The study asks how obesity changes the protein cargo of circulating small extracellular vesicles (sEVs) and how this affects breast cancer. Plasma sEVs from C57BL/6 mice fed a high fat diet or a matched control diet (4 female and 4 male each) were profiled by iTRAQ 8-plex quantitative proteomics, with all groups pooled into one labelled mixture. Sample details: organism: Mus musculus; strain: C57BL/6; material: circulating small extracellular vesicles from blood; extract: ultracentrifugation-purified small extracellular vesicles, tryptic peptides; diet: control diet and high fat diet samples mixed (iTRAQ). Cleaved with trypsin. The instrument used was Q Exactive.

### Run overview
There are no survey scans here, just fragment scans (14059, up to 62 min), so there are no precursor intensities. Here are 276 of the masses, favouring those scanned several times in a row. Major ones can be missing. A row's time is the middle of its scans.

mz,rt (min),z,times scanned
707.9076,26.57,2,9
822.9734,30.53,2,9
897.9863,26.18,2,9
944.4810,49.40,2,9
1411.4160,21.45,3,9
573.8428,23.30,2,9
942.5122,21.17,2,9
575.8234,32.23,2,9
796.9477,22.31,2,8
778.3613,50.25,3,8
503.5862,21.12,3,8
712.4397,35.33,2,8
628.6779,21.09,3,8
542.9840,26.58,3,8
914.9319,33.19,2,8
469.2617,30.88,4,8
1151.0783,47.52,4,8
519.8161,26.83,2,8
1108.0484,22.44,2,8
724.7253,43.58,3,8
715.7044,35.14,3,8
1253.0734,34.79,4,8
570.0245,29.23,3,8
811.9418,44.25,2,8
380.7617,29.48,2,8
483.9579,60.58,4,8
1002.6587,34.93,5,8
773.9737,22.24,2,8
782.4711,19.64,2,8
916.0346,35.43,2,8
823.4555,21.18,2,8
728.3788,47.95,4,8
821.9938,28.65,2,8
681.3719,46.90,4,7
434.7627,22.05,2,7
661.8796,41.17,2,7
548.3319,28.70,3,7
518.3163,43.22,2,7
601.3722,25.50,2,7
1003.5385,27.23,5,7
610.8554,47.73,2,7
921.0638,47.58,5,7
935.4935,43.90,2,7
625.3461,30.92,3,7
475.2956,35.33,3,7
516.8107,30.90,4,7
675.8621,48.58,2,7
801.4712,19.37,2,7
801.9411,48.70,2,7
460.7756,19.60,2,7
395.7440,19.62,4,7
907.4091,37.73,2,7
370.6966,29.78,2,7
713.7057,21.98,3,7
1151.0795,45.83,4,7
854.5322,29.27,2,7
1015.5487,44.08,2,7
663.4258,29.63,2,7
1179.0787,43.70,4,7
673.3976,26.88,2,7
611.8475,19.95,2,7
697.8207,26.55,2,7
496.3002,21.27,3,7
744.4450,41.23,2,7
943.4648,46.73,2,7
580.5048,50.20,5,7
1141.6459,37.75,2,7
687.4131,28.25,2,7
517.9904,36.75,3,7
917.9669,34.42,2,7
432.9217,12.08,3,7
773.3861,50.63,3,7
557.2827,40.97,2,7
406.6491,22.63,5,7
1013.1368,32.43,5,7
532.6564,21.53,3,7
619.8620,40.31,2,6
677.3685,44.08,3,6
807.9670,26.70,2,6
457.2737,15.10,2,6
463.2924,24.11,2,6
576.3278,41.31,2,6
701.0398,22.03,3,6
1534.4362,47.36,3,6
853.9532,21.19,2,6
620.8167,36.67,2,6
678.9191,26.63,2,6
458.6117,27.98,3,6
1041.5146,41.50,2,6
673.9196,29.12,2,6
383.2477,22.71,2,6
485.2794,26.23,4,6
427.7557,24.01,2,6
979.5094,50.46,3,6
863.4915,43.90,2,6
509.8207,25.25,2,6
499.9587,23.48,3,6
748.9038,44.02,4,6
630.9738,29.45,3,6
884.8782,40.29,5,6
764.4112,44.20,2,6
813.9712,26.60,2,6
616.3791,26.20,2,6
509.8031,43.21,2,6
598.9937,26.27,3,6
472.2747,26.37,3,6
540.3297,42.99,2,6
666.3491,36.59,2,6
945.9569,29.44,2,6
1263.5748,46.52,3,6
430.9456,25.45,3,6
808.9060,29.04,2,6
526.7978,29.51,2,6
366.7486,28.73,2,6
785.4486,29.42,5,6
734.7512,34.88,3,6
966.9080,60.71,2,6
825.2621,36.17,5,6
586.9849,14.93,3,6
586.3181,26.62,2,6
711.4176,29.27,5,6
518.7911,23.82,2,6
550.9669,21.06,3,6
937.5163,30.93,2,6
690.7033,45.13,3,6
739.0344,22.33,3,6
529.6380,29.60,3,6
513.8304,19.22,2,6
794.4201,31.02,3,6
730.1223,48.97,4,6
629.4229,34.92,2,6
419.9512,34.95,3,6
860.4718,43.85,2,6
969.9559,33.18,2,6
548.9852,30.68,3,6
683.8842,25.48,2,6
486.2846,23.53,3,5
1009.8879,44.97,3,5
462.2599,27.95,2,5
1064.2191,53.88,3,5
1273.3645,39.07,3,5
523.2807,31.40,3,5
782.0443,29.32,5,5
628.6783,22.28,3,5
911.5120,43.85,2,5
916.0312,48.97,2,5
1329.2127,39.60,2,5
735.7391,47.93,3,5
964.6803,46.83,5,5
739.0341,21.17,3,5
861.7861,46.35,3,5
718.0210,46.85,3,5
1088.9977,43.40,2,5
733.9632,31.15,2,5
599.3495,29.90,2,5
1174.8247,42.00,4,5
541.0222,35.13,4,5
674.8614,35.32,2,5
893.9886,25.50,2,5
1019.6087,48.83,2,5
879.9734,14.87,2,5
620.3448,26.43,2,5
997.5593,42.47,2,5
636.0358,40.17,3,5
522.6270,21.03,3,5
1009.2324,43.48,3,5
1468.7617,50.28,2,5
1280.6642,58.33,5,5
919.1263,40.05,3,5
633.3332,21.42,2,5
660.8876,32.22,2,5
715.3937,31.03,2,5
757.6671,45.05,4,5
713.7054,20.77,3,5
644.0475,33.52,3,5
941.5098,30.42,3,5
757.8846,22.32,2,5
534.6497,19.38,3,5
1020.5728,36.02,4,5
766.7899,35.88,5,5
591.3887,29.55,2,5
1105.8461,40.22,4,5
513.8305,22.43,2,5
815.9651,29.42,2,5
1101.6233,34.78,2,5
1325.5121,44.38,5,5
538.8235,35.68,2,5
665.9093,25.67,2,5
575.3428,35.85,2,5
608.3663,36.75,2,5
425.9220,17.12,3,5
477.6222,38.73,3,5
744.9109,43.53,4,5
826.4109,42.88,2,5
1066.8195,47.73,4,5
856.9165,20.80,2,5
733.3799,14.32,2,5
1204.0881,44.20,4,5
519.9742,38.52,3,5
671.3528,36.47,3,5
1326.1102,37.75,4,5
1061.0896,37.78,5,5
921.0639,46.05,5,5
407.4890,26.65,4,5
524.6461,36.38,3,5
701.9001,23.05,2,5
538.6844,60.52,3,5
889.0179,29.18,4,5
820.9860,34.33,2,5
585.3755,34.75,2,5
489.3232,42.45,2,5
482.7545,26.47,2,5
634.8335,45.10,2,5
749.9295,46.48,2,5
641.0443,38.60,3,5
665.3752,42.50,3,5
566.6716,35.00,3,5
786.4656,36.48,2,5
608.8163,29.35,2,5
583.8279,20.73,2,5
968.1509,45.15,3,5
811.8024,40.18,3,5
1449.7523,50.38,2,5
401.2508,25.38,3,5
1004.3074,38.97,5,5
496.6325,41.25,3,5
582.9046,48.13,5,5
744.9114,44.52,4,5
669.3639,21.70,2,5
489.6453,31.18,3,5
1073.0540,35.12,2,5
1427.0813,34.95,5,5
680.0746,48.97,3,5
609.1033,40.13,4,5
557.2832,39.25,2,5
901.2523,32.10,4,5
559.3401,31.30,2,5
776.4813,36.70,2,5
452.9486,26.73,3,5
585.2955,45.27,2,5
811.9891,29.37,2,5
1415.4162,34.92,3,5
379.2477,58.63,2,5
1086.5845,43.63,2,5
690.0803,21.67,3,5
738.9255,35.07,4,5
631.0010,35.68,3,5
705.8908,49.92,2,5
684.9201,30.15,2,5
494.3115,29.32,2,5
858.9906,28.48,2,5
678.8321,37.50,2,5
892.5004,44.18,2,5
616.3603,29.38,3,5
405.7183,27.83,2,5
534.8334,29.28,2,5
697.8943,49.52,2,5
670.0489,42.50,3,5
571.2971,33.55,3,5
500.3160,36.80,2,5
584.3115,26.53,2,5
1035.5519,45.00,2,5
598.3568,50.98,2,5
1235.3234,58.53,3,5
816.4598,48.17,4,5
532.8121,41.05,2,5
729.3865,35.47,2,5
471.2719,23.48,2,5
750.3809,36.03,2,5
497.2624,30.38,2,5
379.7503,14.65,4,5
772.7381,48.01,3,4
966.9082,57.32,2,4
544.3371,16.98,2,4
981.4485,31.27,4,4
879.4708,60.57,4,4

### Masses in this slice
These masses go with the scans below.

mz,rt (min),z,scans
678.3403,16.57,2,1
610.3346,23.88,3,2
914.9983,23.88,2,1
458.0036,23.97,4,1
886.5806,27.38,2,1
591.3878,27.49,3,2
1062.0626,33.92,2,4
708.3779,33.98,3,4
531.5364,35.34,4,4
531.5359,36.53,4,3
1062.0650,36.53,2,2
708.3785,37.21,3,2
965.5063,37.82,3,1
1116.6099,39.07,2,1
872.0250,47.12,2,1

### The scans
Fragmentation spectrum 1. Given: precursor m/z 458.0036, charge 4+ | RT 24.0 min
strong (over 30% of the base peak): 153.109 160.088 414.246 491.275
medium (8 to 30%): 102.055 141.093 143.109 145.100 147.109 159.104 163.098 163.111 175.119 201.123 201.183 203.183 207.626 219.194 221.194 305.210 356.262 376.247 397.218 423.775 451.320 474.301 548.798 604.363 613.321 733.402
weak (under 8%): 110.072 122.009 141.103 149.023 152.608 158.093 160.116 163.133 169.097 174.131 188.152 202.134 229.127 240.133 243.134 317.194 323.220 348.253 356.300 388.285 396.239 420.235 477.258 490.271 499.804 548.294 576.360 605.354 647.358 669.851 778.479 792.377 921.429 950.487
Peaks accounted for: 491.275 (b2); 414.246 (y4); 548.798 (y7 2+); 102.055 (imm(E)); 175.119 (y1); 305.210 (intact tag); 376.247 (b1); 604.363 (b3); 474.301 (y6 2+); 613.321 (y8 2+); 733.402 (b4); 207.626 (y4 2+); 397.218 (y4-NH3); 423.775 (y5 2+); 229.127 (y2-NH3); 141.103 (PA-CO internal); 317.194 (y3); 169.097 (PA internal); 158.093 (y1-NH3); 240.133 (PAA internal); 243.134 (LE internal); 576.360 (a3); 669.851 (y9 2+); 348.253 (a1)
Shortlist:
#1 [+304.2054]-ADLEC[+45.9877]TK[+304.2054]PAAR: high, 90%

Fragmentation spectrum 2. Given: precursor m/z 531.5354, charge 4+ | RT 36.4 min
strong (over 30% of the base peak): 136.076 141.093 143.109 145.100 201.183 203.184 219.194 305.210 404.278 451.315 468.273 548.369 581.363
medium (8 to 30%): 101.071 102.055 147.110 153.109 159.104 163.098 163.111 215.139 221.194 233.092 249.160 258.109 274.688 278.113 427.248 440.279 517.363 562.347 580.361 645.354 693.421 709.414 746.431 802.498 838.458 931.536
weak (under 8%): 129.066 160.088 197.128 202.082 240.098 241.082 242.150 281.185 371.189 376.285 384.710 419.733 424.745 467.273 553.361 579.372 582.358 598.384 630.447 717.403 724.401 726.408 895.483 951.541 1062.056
Peaks accounted for: 468.273 (b1); 136.076 (imm(Y)); 451.315 (y1); 581.363 (b2); 305.210 (intact tag); 838.458 (b4); 101.071 (imm(Q)); 709.414 (b3); 440.279 (a1); 102.055 (imm(E)); 562.347 (y2-NH3); 693.421 (y3); 951.541 (b5); 895.483 (y5); 579.372 (y2); 371.189 (LQE internal); 553.361 (a2); 1062.056 (p 2+)
Shortlist:
#1 (itraq8)-YLQEIYNSN(deam)NQK(itraq8): moderate, 65%
#2 (itraq8)-YLQEIYN(deam)SNNQK(itraq8): very low, 25%
#3 (itraq8)-YLQEIYNSNN(deam)QK(itraq8): very low, 5%

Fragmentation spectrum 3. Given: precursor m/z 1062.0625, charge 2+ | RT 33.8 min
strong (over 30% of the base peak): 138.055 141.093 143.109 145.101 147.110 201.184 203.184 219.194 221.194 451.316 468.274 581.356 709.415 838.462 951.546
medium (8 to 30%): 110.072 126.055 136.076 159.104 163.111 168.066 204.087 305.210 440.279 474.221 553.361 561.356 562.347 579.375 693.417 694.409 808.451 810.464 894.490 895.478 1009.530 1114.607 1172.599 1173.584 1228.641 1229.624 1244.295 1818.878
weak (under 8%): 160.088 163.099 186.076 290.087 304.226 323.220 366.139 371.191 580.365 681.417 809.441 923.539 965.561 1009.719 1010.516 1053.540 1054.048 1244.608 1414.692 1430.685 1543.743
Peaks accounted for: 468.274 (b1); 838.462 (b4); 581.356 (b2); 709.415 (b3); 951.546 (b5); 451.316 (y1); 693.417 (y3); 440.279 (a1); 305.210 (intact tag); 562.347 (y2-NH3); 579.375 (y2); 1009.530 (y6); 1114.607 (b6); 1172.599 (y7); 895.478 (y5); 553.361 (a2); 810.464 (a4); 136.076 (imm(Y)); 1228.641 (b7); 808.451 (y4); 681.417 (a3); 1054.048 (p-NH3 2+ isotope); 1430.685 (b9); 1053.540 (p-NH3 2+); 1414.692 (y9); 371.191 (LQE internal)
Shortlist:
#1 (itraq8)-YLQEIYNSN(deam)NQK(itraq8): moderate, 75%
#2 (itraq8)-YLQEIYN(deam)SNNQK(itraq8): very low, 15%
#3 (itraq8)-YLQEIYNSNN(deam)QK(itraq8): very low, 5%

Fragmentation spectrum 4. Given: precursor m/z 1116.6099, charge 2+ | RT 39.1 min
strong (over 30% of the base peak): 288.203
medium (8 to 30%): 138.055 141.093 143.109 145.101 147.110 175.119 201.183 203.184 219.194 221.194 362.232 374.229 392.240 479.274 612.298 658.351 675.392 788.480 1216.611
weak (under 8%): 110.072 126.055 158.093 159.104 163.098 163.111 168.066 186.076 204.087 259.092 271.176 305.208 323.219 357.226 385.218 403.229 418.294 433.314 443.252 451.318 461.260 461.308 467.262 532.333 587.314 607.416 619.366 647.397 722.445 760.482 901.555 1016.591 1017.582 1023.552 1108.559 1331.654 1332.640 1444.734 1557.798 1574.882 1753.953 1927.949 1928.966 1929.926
Peaks accounted for: 288.203 (y2); 658.351 (y6); 175.119 (y1); 392.240 (b1); 479.274 (b2); 675.392 (b4); 788.480 (b5); 1216.611 (y12); 1016.591 (b7); 461.260 (b2-H2O); 1928.966 (b17-NH3 isotope); 647.397 (a4); 1753.953 (y17); 1444.734 (y14); 1331.654 (y13); 271.176 (y2-NH3); 587.314 (y5); 403.229 (y3); 1574.882 (b13); 901.555 (b6); 760.482 (a5); 158.093 (y1-NH3); 385.218 (y3-H2O); 1927.949 (b17-NH3); 1557.798 (y15)
Shortlist:
#1 (itraq8)-SSPVIIDASTAIDAPSN(deam)LR: very high, 99%

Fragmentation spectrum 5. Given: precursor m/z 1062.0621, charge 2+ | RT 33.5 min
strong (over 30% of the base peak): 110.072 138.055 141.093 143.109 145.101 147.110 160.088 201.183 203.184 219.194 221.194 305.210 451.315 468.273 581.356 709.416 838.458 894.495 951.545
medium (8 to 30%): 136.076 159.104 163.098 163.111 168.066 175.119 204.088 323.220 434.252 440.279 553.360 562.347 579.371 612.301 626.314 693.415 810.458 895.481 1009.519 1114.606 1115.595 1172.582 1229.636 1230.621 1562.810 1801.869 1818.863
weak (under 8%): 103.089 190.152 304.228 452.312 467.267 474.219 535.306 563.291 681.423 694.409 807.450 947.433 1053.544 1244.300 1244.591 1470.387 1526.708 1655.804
Peaks accounted for: 468.273 (b1); 838.458 (b4); 451.315 (y1); 581.356 (b2); 951.545 (b5); 709.416 (b3); 305.210 (intact tag); 894.495 (y5); 1009.519 (y6); 1172.582 (y7); 440.279 (a1); 1114.606 (b6); 1229.636 (b7); 136.076 (imm(Y)); 693.415 (y3); 562.347 (y2-NH3); 553.360 (a2); 579.371 (y2); 810.458 (a4); 681.423 (a3); 807.450 (y4); 1053.544 (p-NH3 2+)
Shortlist:
#1 (itraq8)-YLQEIYN(deam)SNNQK(itraq8): very high, 99%

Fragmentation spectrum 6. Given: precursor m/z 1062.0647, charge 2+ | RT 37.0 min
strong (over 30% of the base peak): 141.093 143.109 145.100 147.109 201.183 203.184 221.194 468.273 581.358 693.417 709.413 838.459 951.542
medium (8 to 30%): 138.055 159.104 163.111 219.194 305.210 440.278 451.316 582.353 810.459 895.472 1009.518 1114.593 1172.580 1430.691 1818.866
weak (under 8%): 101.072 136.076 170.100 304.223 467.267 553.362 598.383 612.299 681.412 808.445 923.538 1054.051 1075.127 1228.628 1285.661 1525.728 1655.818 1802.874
Same precursor as scan 5, but 3 min later. A modification may sit on another residue here, which would move the fragments between the two sites. The peaks in common include scan 5's b3, b4, b5, b6, y1, y3, y6 and y7.
Peaks accounted for: 468.273 (b1); 838.459 (b4); 951.542 (b5); 581.358 (b2); 709.413 (b3); 693.417 (y3); 451.316 (y1); 305.210 (intact tag); 440.278 (a1); 1172.580 (y7); 1114.593 (b6); 1009.518 (y6); 895.472 (y5); 810.459 (a4); 1430.691 (b9); 681.412 (a3); 808.445 (y4); 136.076 (imm(Y)); 1285.661 (y8); 553.362 (a2); 1525.728 (y10-NH3); 101.072 (imm(Q))
Shortlist:
#1 (itraq8)-YLQEIYNSN(deam)NQK(itraq8): very high, 99%

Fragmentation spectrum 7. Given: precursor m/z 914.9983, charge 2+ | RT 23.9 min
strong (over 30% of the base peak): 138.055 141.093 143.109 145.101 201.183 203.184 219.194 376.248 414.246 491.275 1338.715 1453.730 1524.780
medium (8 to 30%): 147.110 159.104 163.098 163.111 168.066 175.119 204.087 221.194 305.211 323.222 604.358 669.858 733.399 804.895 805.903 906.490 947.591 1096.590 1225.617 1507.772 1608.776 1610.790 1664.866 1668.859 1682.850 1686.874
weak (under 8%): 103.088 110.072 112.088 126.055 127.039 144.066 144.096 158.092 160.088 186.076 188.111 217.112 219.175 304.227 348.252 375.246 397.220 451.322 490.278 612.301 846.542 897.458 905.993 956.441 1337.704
Same neutral mass as scan 1, in a different charge state and at about the same time. The peaks in common include that scan's b1, b2, b3, b4, y1, y4 and y9 2+.
Peaks accounted for: 491.275 (b2); 1338.715 (y9); 376.248 (b1); 414.246 (y4); 1453.730 (y10); 175.119 (y1); 906.490 (p-NH3 2+); 733.399 (b4); 305.211 (intact tag); 1096.590 (y7); 1225.617 (y8); 669.858 (y9 2+); 604.358 (b3); 947.591 (y6); 397.220 (y4-NH3); 846.542 (y5); 905.993 (p-H2O 2+); 348.252 (a1); 112.088 (imm(R-NH3)); 158.092 (y1-NH3)
Shortlist:
#1 [+304.2054]-ADLEC[+45.9877]TK[+304.2054]PAAR: high, 90%

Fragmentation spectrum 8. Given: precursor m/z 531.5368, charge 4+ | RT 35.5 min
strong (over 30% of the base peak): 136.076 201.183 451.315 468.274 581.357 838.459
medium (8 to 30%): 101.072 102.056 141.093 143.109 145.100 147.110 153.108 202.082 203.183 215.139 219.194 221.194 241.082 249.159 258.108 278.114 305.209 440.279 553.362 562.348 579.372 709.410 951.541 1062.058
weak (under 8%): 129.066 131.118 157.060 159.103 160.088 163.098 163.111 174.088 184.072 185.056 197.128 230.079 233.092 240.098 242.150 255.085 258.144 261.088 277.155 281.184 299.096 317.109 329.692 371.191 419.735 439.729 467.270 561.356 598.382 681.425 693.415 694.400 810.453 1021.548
Peaks accounted for: 136.076 (imm(Y)); 468.274 (b1); 451.315 (y1); 838.459 (b4); 581.357 (b2); 709.410 (b3); 101.072 (imm(Q)); 562.348 (y2-NH3); 305.209 (intact tag); 1062.058 (p 2+); 440.279 (a1); 258.108 (QE internal); 553.362 (a2); 249.159 (IY-CO internal); 579.372 (y2); 202.082 (SN internal); 102.056 (imm(E)); 951.541 (b5); 371.191 (LQE internal); 242.150 (LQ internal); 277.155 (IY internal); 240.098 (QE-H2O internal); 693.415 (y3); 317.109 (N(deam)SN internal); 299.096 (N(deam)SN-H2O internal); 184.072 (SN-H2O internal); 681.425 (a3); 174.088 (SN-CO internal)
Shortlist:
#1 (itraq8)-YLQEIYN(deam)SNNQK(itraq8): very low, 30%
#2 (itraq8)-YLQEIYNSNN(deam)QK(itraq8): very low, 30%
#3 (itraq8)-YLQEIYNSN(deam)NQK(itraq8): very low, 15%
#4 (itraq8)-YLQEIYNSNNQK(itraq8) at M+1: very low, 15%

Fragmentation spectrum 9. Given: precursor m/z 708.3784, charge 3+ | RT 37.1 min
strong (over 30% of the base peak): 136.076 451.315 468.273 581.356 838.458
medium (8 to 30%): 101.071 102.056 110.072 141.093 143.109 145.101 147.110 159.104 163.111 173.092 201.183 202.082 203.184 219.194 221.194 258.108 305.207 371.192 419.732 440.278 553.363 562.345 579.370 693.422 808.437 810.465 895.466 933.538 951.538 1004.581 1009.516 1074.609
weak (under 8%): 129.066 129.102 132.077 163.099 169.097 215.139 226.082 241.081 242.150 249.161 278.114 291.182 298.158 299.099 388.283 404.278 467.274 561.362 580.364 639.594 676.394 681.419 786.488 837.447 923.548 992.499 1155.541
The same neutral mass as scan 6, in a different charge state and at about the same time. Recurring here: scan 6's b2, b4, b5, y1, y3, y4, y5 and y6.
Peaks accounted for: 838.458 (b4); 136.076 (imm(Y)); 468.273 (b1); 581.356 (b2); 451.315 (y1); 951.538 (b5); 693.422 (y3); 102.056 (imm(E)); 810.465 (a4); 562.345 (y2-NH3); 553.363 (a2); 101.071 (imm(Q)); 579.370 (y2); 933.538 (b5-H2O); 440.278 (a1); 895.466 (y5); 258.108 (QE internal); 808.437 (y4); 202.082 (NS internal); 371.192 (LQE internal); 1009.516 (y6); 923.548 (a5); 278.114 (YN internal); 242.150 (LQ internal); 992.499 (y6-NH3); 681.419 (a3); 1155.541 (y7-NH3); 676.394 (y3-NH3); 561.362 (y2-H2O)
Shortlist:
#1 (itraq8)-YLQEIYNSN(deam)NQK(itraq8): very high, 98%

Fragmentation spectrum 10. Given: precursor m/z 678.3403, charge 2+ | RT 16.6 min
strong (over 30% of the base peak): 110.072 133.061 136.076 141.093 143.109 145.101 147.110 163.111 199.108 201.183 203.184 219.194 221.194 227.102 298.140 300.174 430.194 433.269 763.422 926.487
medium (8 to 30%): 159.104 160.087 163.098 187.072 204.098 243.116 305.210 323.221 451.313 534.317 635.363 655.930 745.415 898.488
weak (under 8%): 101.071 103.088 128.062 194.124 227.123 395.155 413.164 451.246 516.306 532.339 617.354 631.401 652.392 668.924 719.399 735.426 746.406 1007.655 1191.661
Peaks accounted for: 763.422 (b4); 433.269 (b1); 136.076 (imm(Y)); 133.061 (y1); 926.487 (b5); 298.140 (PEA internal); 430.194 (y4); 204.098 (y2); 305.210 (intact tag); 898.488 (a5); 187.072 (y2-NH3); 745.415 (b4-H2O); 635.363 (b3); 534.317 (b2); 101.071 (imm(Q)); 735.426 (a4); 617.354 (b3-H2O); 413.164 (y4-NH3); 516.306 (b2-H2O)
Shortlist:
#1 (itraq8)-QTTQYPEAN: very high, 99%

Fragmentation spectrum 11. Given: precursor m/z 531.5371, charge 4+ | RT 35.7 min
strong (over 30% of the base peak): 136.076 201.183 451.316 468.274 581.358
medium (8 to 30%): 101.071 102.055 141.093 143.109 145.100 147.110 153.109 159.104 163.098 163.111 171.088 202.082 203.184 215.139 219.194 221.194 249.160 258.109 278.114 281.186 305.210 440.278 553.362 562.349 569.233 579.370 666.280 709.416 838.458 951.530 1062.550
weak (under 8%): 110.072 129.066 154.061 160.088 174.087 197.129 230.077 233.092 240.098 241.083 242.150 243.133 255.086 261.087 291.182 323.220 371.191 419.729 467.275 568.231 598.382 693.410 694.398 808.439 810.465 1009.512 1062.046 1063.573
Same neutral mass as scan 6, in a different charge state. A modification may sit on another residue here, which would move the fragments between the two sites. Shared peaks include scan 6's b1, b2, b3, b4, b5, y1, y4 and y6.
Peaks accounted for: 136.076 (imm(Y)); 468.274 (b1); 451.316 (y1); 581.358 (b2); 838.458 (b4); 305.210 (intact tag); 101.071 (imm(Q)); 709.416 (b3); 440.278 (a1); 102.055 (imm(E)); 562.349 (y2-NH3); 278.114 (YN internal); 258.109 (QE internal); 553.362 (a2); 202.082 (NS internal); 215.139 (EI-CO internal); 579.370 (y2); 951.530 (b5); 694.398 (y3); 230.077 (NN(deam) internal); 808.439 (y4); 371.191 (LQE internal); 1009.512 (y6); 240.098 (QE-H2O internal); 243.133 (EI internal); 242.150 (LQ internal); 174.087 (NS-CO internal); 810.465 (a4)
Shortlist:
#1 (itraq8)-YLQEIYNSNN(deam)QK(itraq8): moderate, 80%
#2 (itraq8)-YLQEIYNSN(deam)NQK(itraq8): very low, 15%

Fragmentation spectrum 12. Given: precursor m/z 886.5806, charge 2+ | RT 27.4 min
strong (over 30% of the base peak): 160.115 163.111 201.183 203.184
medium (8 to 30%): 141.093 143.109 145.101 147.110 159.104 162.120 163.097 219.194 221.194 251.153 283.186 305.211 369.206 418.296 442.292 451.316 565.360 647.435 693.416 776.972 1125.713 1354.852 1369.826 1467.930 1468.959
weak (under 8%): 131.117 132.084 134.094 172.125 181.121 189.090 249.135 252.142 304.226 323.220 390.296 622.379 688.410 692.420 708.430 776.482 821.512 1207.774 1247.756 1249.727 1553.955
Peaks accounted for: 418.296 (b1); 647.435 (y3); 451.316 (y1); 305.211 (intact tag); 1125.713 (b5); 693.416 (b4); 565.360 (b2); 1354.852 (y7); 622.379 (b3); 390.296 (a1); 1207.774 (y6)
Shortlist:
#1 (itraq8)-LFGAK(itraq8)PVK(itraq8): very high, 98%

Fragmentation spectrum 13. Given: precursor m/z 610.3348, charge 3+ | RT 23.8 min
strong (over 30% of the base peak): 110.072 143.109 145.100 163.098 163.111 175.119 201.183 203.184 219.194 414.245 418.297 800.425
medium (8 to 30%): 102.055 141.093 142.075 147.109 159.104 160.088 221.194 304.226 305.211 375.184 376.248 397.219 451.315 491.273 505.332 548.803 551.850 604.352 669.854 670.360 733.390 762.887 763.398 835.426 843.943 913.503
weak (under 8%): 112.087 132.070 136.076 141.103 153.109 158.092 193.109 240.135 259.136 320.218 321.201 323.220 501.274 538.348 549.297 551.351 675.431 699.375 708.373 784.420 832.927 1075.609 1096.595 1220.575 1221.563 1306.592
Same neutral mass as scan 7, in a different charge state and at about the same time. Shared peaks include scan 7's b1, b2, b3, b4, y1, y4, y7 and y9 2+.
Peaks accounted for: 175.119 (y1); 414.245 (y4); 491.273 (b2); 305.211 (intact tag); 376.248 (b1); 733.390 (b4); 670.360 (y9 2+ isotope); 669.854 (y9 2+); 397.219 (y4-NH3); 548.803 (y7 2+); 604.352 (b3); 102.055 (imm(E)); 708.373 (b7 2+); 1096.595 (y7); 158.092 (y1-NH3); 699.375 (b7-H2O 2+); 112.087 (imm(R-NH3))
Shortlist:
#1 [+304.2054]-ADLEC[+45.9877]TK[+304.2054]PAAR: high, 90%

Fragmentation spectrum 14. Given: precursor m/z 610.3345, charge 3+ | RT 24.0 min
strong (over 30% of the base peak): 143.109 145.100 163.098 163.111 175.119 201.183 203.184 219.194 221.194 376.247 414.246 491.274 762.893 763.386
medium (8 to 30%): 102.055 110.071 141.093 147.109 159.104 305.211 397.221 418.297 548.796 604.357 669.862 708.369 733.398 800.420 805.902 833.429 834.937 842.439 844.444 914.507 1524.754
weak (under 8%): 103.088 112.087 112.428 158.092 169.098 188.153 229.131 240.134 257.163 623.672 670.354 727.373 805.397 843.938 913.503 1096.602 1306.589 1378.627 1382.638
Same neutral mass as scan 7, at another charge and at about the same time. Shared peaks include that scan's b1, b2, b3, b4, y1, y4 and y9 2+.
Peaks accounted for: 491.274 (b2); 414.246 (y4); 175.119 (y1); 376.247 (b1); 669.862 (y9 2+); 733.398 (b4); 708.369 (b7 2+); 397.221 (y4-NH3); 548.796 (y7 2+); 604.357 (b3); 305.211 (intact tag); 102.055 (imm(E)); 727.373 (y10 2+); 158.092 (y1-NH3); 240.134 (PAA internal); 229.131 (y2-NH3); 112.087 (imm(R-NH3))
Shortlist:
#1 [+304.2054]-ADLEC[+45.9877]TK[+304.2054]PAAR: high, 90%

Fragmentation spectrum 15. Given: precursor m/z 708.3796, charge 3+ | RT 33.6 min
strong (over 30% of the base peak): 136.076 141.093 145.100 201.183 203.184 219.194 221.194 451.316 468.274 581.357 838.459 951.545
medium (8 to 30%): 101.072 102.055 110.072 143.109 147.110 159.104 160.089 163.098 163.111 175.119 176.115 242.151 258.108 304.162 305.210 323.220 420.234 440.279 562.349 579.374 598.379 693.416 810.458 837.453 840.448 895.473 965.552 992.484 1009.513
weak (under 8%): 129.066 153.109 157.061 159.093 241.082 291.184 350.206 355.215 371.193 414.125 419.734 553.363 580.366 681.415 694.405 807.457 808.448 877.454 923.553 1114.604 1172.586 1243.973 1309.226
Same neutral mass as scan 6, at another charge, but 3 min earlier. Shared peaks include scan 6's b5, b6, y1, y3, y4, y5, y6 and y7.
Peaks accounted for: 838.459 (b4); 468.274 (b1); 136.076 (imm(Y)); 451.316 (y1); 581.357 (b2); 951.545 (b5); 305.210 (intact tag); 102.055 (imm(E)); 258.108 (QE internal); 440.279 (a1); 101.072 (imm(Q)); 562.349 (y2-NH3); 693.416 (y3); 810.458 (a4); 579.374 (y2); 1009.513 (y6); 242.151 (LQ internal); 992.484 (y6-NH3); 895.473 (y5); 371.193 (LQE internal); 1172.586 (y7); 808.448 (y4); 1114.604 (b6); 553.363 (a2); 681.415 (a3)
Shortlist:
#1 (itraq8)-YLQEIYNSN(deam)NQK(itraq8): high, 90%
#2 (itraq8)-YLQEIYNSNN(deam)QK(itraq8): very low, 10%

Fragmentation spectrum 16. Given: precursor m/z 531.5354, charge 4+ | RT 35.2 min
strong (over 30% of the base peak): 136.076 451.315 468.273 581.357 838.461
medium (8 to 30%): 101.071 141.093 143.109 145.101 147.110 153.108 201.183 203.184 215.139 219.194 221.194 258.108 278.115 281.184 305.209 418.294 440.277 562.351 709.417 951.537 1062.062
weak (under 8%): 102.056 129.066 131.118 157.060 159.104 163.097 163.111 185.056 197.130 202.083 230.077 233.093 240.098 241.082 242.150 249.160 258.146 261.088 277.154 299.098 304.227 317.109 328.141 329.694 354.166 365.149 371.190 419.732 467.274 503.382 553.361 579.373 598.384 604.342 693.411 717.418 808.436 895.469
The same neutral mass as scan 9, at another charge, but 2 min earlier. The peaks in common include that scan's b2, b4, b5, y1, y2, y3, y4 and y5.
Peaks accounted for: 468.273 (b1); 136.076 (imm(Y)); 451.315 (y1); 581.357 (b2); 838.461 (b4); 101.071 (imm(Q)); 1062.062 (p 2+); 305.209 (intact tag); 440.277 (a1); 709.417 (b3); 562.351 (y2-NH3); 951.537 (b5); 258.108 (QE internal); 102.056 (imm(E)); 249.160 (IY-CO internal); 579.373 (y2); 693.411 (y3); 242.150 (LQ internal); 371.190 (LQE internal); 553.361 (a2); 895.469 (y5); 277.154 (IY internal); 299.098 (NSN(deam)-H2O internal); 317.109 (NSN(deam) internal); 230.077 (N(deam)N internal); 808.436 (y4); 240.098 (QE-H2O internal)
Shortlist:
#1 (itraq8)-YLQEIYNSN(deam)NQK(itraq8): moderate, 80%
#2 (itraq8)-YLQEIYNSNN(deam)QK(itraq8): very low, 5%

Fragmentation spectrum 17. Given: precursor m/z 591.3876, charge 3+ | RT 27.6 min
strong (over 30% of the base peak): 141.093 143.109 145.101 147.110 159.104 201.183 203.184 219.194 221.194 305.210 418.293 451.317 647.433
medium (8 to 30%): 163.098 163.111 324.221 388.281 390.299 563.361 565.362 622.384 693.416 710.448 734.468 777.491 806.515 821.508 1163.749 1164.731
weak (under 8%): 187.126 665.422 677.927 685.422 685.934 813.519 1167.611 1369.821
The same neutral mass as scan 12, at another charge and at about the same time. Recurring here: that scan's b1, b2, b3, b4, y1 and y3.
Peaks accounted for: 647.433 (y3); 418.293 (b1); 451.317 (y1); 305.210 (intact tag); 693.416 (b4); 563.361 (b5 2+); 565.362 (b2); 324.221 (y3 2+); 622.384 (b3); 390.299 (a1); 677.927 (y7 2+); 665.422 (a4)
Shortlist:
#1 (itraq8)-LFGAK(itraq8)PVK(itraq8): very high, 99%

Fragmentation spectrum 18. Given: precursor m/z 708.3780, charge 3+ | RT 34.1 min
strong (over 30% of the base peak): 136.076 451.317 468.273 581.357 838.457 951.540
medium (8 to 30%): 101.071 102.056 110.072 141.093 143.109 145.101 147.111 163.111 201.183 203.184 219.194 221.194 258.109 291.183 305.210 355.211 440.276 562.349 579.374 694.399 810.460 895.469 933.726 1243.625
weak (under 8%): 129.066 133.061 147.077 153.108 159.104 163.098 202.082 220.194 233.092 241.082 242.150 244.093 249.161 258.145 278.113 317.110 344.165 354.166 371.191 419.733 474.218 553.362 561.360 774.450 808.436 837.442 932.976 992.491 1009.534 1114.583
Same precursor as scan 9, but 3 min earlier. A modification may sit on another residue here, which would move the fragments between the two sites. Shared peaks include that scan's b1, b2, b4, b5, y1, y2, y4 and y5.
Peaks accounted for: 838.457 (b4); 136.076 (imm(Y)); 468.273 (b1); 451.317 (y1); 581.357 (b2); 951.540 (b5); 579.374 (y2); 305.210 (intact tag); 694.399 (y3); 562.349 (y2-NH3); 102.056 (imm(E)); 810.460 (a4); 258.109 (QE internal); 440.276 (a1); 895.469 (y5); 101.071 (imm(Q)); 808.436 (y4); 278.113 (YN internal); 553.362 (a2); 202.082 (NS internal); 242.150 (LQ internal); 561.360 (y2-H2O); 371.191 (LQE internal); 992.491 (y6-NH3); 317.110 (SNN(deam) internal); 244.093 (N(deam)Q internal)
Shortlist:
#1 (itraq8)-YLQEIYNSNN(deam)QK(itraq8): very high, 98%

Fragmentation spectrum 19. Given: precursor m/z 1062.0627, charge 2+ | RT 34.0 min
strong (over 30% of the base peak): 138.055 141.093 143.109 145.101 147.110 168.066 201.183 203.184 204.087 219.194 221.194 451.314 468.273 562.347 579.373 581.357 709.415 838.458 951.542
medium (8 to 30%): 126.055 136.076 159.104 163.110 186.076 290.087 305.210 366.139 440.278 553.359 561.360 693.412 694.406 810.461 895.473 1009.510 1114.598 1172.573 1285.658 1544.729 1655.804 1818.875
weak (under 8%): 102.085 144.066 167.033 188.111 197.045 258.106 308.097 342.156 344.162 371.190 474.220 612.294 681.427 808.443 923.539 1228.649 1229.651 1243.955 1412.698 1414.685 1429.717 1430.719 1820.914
Same precursor as scan 5 and at about the same time. A modification may sit on another residue here, which would move the fragments between the two sites. The peaks in common include that scan's b3, b4, b5, b6, y1, y2, y6 and y7.
Peaks accounted for: 468.273 (b1); 838.458 (b4); 579.373 (y2); 709.415 (b3); 581.357 (b2); 951.542 (b5); 562.347 (y2-NH3); 451.314 (y1); 305.210 (intact tag); 440.278 (a1); 694.406 (y3); 1172.573 (y7); 1114.598 (b6); 553.359 (a2); 561.360 (y2-H2O); 810.461 (a4); 895.473 (y5); 1009.510 (y6); 136.076 (imm(Y)); 1544.729 (b10); 1285.658 (y8); 1229.651 (b7 isotope); 1430.719 (b9 isotope); 808.443 (y4); 1228.649 (b7); 1429.717 (b9); 1414.685 (y9); 923.539 (a5); 258.106 (QE internal); 1412.698 (b9-NH3); 681.427 (a3); 371.190 (LQE internal)
Shortlist:
#1 (itraq8)-YLQEIYNSNN(deam)QK(itraq8): very high, 98%

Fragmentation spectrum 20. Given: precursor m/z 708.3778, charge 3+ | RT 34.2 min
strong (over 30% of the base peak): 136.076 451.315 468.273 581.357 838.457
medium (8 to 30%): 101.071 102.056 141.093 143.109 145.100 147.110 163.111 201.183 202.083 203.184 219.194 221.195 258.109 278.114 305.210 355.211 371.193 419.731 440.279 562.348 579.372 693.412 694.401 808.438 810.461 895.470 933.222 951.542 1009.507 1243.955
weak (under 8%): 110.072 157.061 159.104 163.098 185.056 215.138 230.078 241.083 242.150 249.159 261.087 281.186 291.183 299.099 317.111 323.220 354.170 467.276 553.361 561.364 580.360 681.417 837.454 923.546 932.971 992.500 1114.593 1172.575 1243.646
The same precursor as scan 18 and at about the same time. Shared peaks include that scan's b2, b4, b5, y1, y2, y3, y4 and y5.
Peaks accounted for: 838.457 (b4); 136.076 (imm(Y)); 468.273 (b1); 451.315 (y1); 581.357 (b2); 951.542 (b5); 562.348 (y2-NH3); 579.372 (y2); 305.210 (intact tag); 694.401 (y3); 808.438 (y4); 810.461 (a4); 895.470 (y5); 102.056 (imm(E)); 101.071 (imm(Q)); 278.114 (YN internal); 1009.507 (y6); 440.279 (a1); 371.193 (LQE internal); 202.083 (NS internal); 923.546 (a5); 553.361 (a2); 242.150 (LQ internal); 561.364 (y2-H2O); 1114.593 (b6); 1172.575 (y7); 681.417 (a3); 992.500 (y6-NH3)
Shortlist:
#1 (itraq8)-YLQEIYNSNN(deam)QK(itraq8): high, 85%
#2 (itraq8)-YLQEIYNSN(deam)NQK(itraq8): very low, 15%

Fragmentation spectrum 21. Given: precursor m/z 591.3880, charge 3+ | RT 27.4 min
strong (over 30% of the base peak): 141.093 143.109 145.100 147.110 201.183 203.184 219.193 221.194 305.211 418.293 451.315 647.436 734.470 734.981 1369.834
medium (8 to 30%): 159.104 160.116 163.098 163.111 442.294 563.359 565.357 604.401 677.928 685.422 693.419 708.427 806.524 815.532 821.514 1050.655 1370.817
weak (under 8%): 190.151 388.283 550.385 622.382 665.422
Same precursor as scan 17 and at about the same time. Recurring here: scan 17's b1, b2, b3, b4, b5 2+, y1, y3 and y7 2+.
Peaks accounted for: 647.436 (y3); 418.293 (b1); 305.211 (intact tag); 451.315 (y1); 693.419 (b4); 565.357 (b2); 604.401 (y6 2+); 563.359 (b5 2+); 677.928 (y7 2+); 708.427 (FGAK(itraq8) internal); 622.382 (b3); 550.385 (y2); 665.422 (a4)
Shortlist:
#1 (itraq8)-LFGAK(itraq8)PVK(itraq8): very high, 99%

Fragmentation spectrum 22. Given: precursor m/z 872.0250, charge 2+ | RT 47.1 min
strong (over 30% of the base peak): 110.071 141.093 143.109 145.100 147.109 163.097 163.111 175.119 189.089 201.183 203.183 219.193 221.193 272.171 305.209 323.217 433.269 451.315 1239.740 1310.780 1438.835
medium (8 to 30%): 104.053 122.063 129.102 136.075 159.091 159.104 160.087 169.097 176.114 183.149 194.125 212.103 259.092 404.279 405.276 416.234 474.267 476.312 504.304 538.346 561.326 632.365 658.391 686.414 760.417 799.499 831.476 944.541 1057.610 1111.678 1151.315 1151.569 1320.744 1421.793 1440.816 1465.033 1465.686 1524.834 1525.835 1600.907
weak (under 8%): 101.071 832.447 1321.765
Peaks accounted for: 433.269 (b1); 175.119 (y1); 1310.780 (y13); 305.209 (intact tag); 1239.740 (y12); 944.541 (b7); 831.476 (b6); 504.304 (b2); 760.417 (b5); 474.267 (y4); 632.365 (b4); 561.326 (b3); 405.276 (a1); 686.414 (y6); 799.499 (y7); 1111.678 (y10); 1057.610 (b8); 476.312 (a2); 101.071 (imm(Q))
Shortlist:
#1 (itraq8)-QAGAQALILVGLER: very high, 99%

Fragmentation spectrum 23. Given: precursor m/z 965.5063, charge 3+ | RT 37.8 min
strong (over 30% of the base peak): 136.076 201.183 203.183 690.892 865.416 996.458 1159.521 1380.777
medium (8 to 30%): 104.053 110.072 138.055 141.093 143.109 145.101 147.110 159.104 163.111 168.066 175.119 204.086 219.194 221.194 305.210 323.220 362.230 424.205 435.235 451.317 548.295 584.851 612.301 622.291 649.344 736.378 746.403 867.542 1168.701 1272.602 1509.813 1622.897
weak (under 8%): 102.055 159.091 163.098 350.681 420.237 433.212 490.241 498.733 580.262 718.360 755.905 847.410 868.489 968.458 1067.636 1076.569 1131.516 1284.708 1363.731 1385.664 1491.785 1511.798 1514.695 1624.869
Peaks accounted for: no ion series assigned
Shortlist: no peptide assigned

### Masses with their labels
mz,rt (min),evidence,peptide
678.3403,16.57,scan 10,(itraq8)-QTTQYPEAN
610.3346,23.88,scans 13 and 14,[+304.2054]-ADLEC[+45.9877]TK[+304.2054]PAAR
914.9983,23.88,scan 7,[+304.2054]-ADLEC[+45.9877]TK[+304.2054]PAAR
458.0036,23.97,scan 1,[+304.2054]-ADLEC[+45.9877]TK[+304.2054]PAAR
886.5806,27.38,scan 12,(itraq8)-LFGAK(itraq8)PVK(itraq8)
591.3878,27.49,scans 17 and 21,(itraq8)-LFGAK(itraq8)PVK(itraq8)
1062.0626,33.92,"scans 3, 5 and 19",(itraq8)-YLQEIYN(deam)SNNQK(itraq8)
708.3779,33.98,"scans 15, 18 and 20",(itraq8)-YLQEIYNSNN(deam)QK(itraq8)
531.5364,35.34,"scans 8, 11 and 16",(itraq8)-YLQEIYNSN(deam)NQK(itraq8) (uncertain)
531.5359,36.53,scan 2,(itraq8)-YLQEIYNSN(deam)NQK(itraq8) (site uncertain)
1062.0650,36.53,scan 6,(itraq8)-YLQEIYNSN(deam)NQK(itraq8)
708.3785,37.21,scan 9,(itraq8)-YLQEIYNSN(deam)NQK(itraq8)
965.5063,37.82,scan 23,no label
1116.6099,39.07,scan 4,(itraq8)-SSPVIIDASTAIDAPSN(deam)LR
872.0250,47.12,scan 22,(itraq8)-QAGAQALILVGLER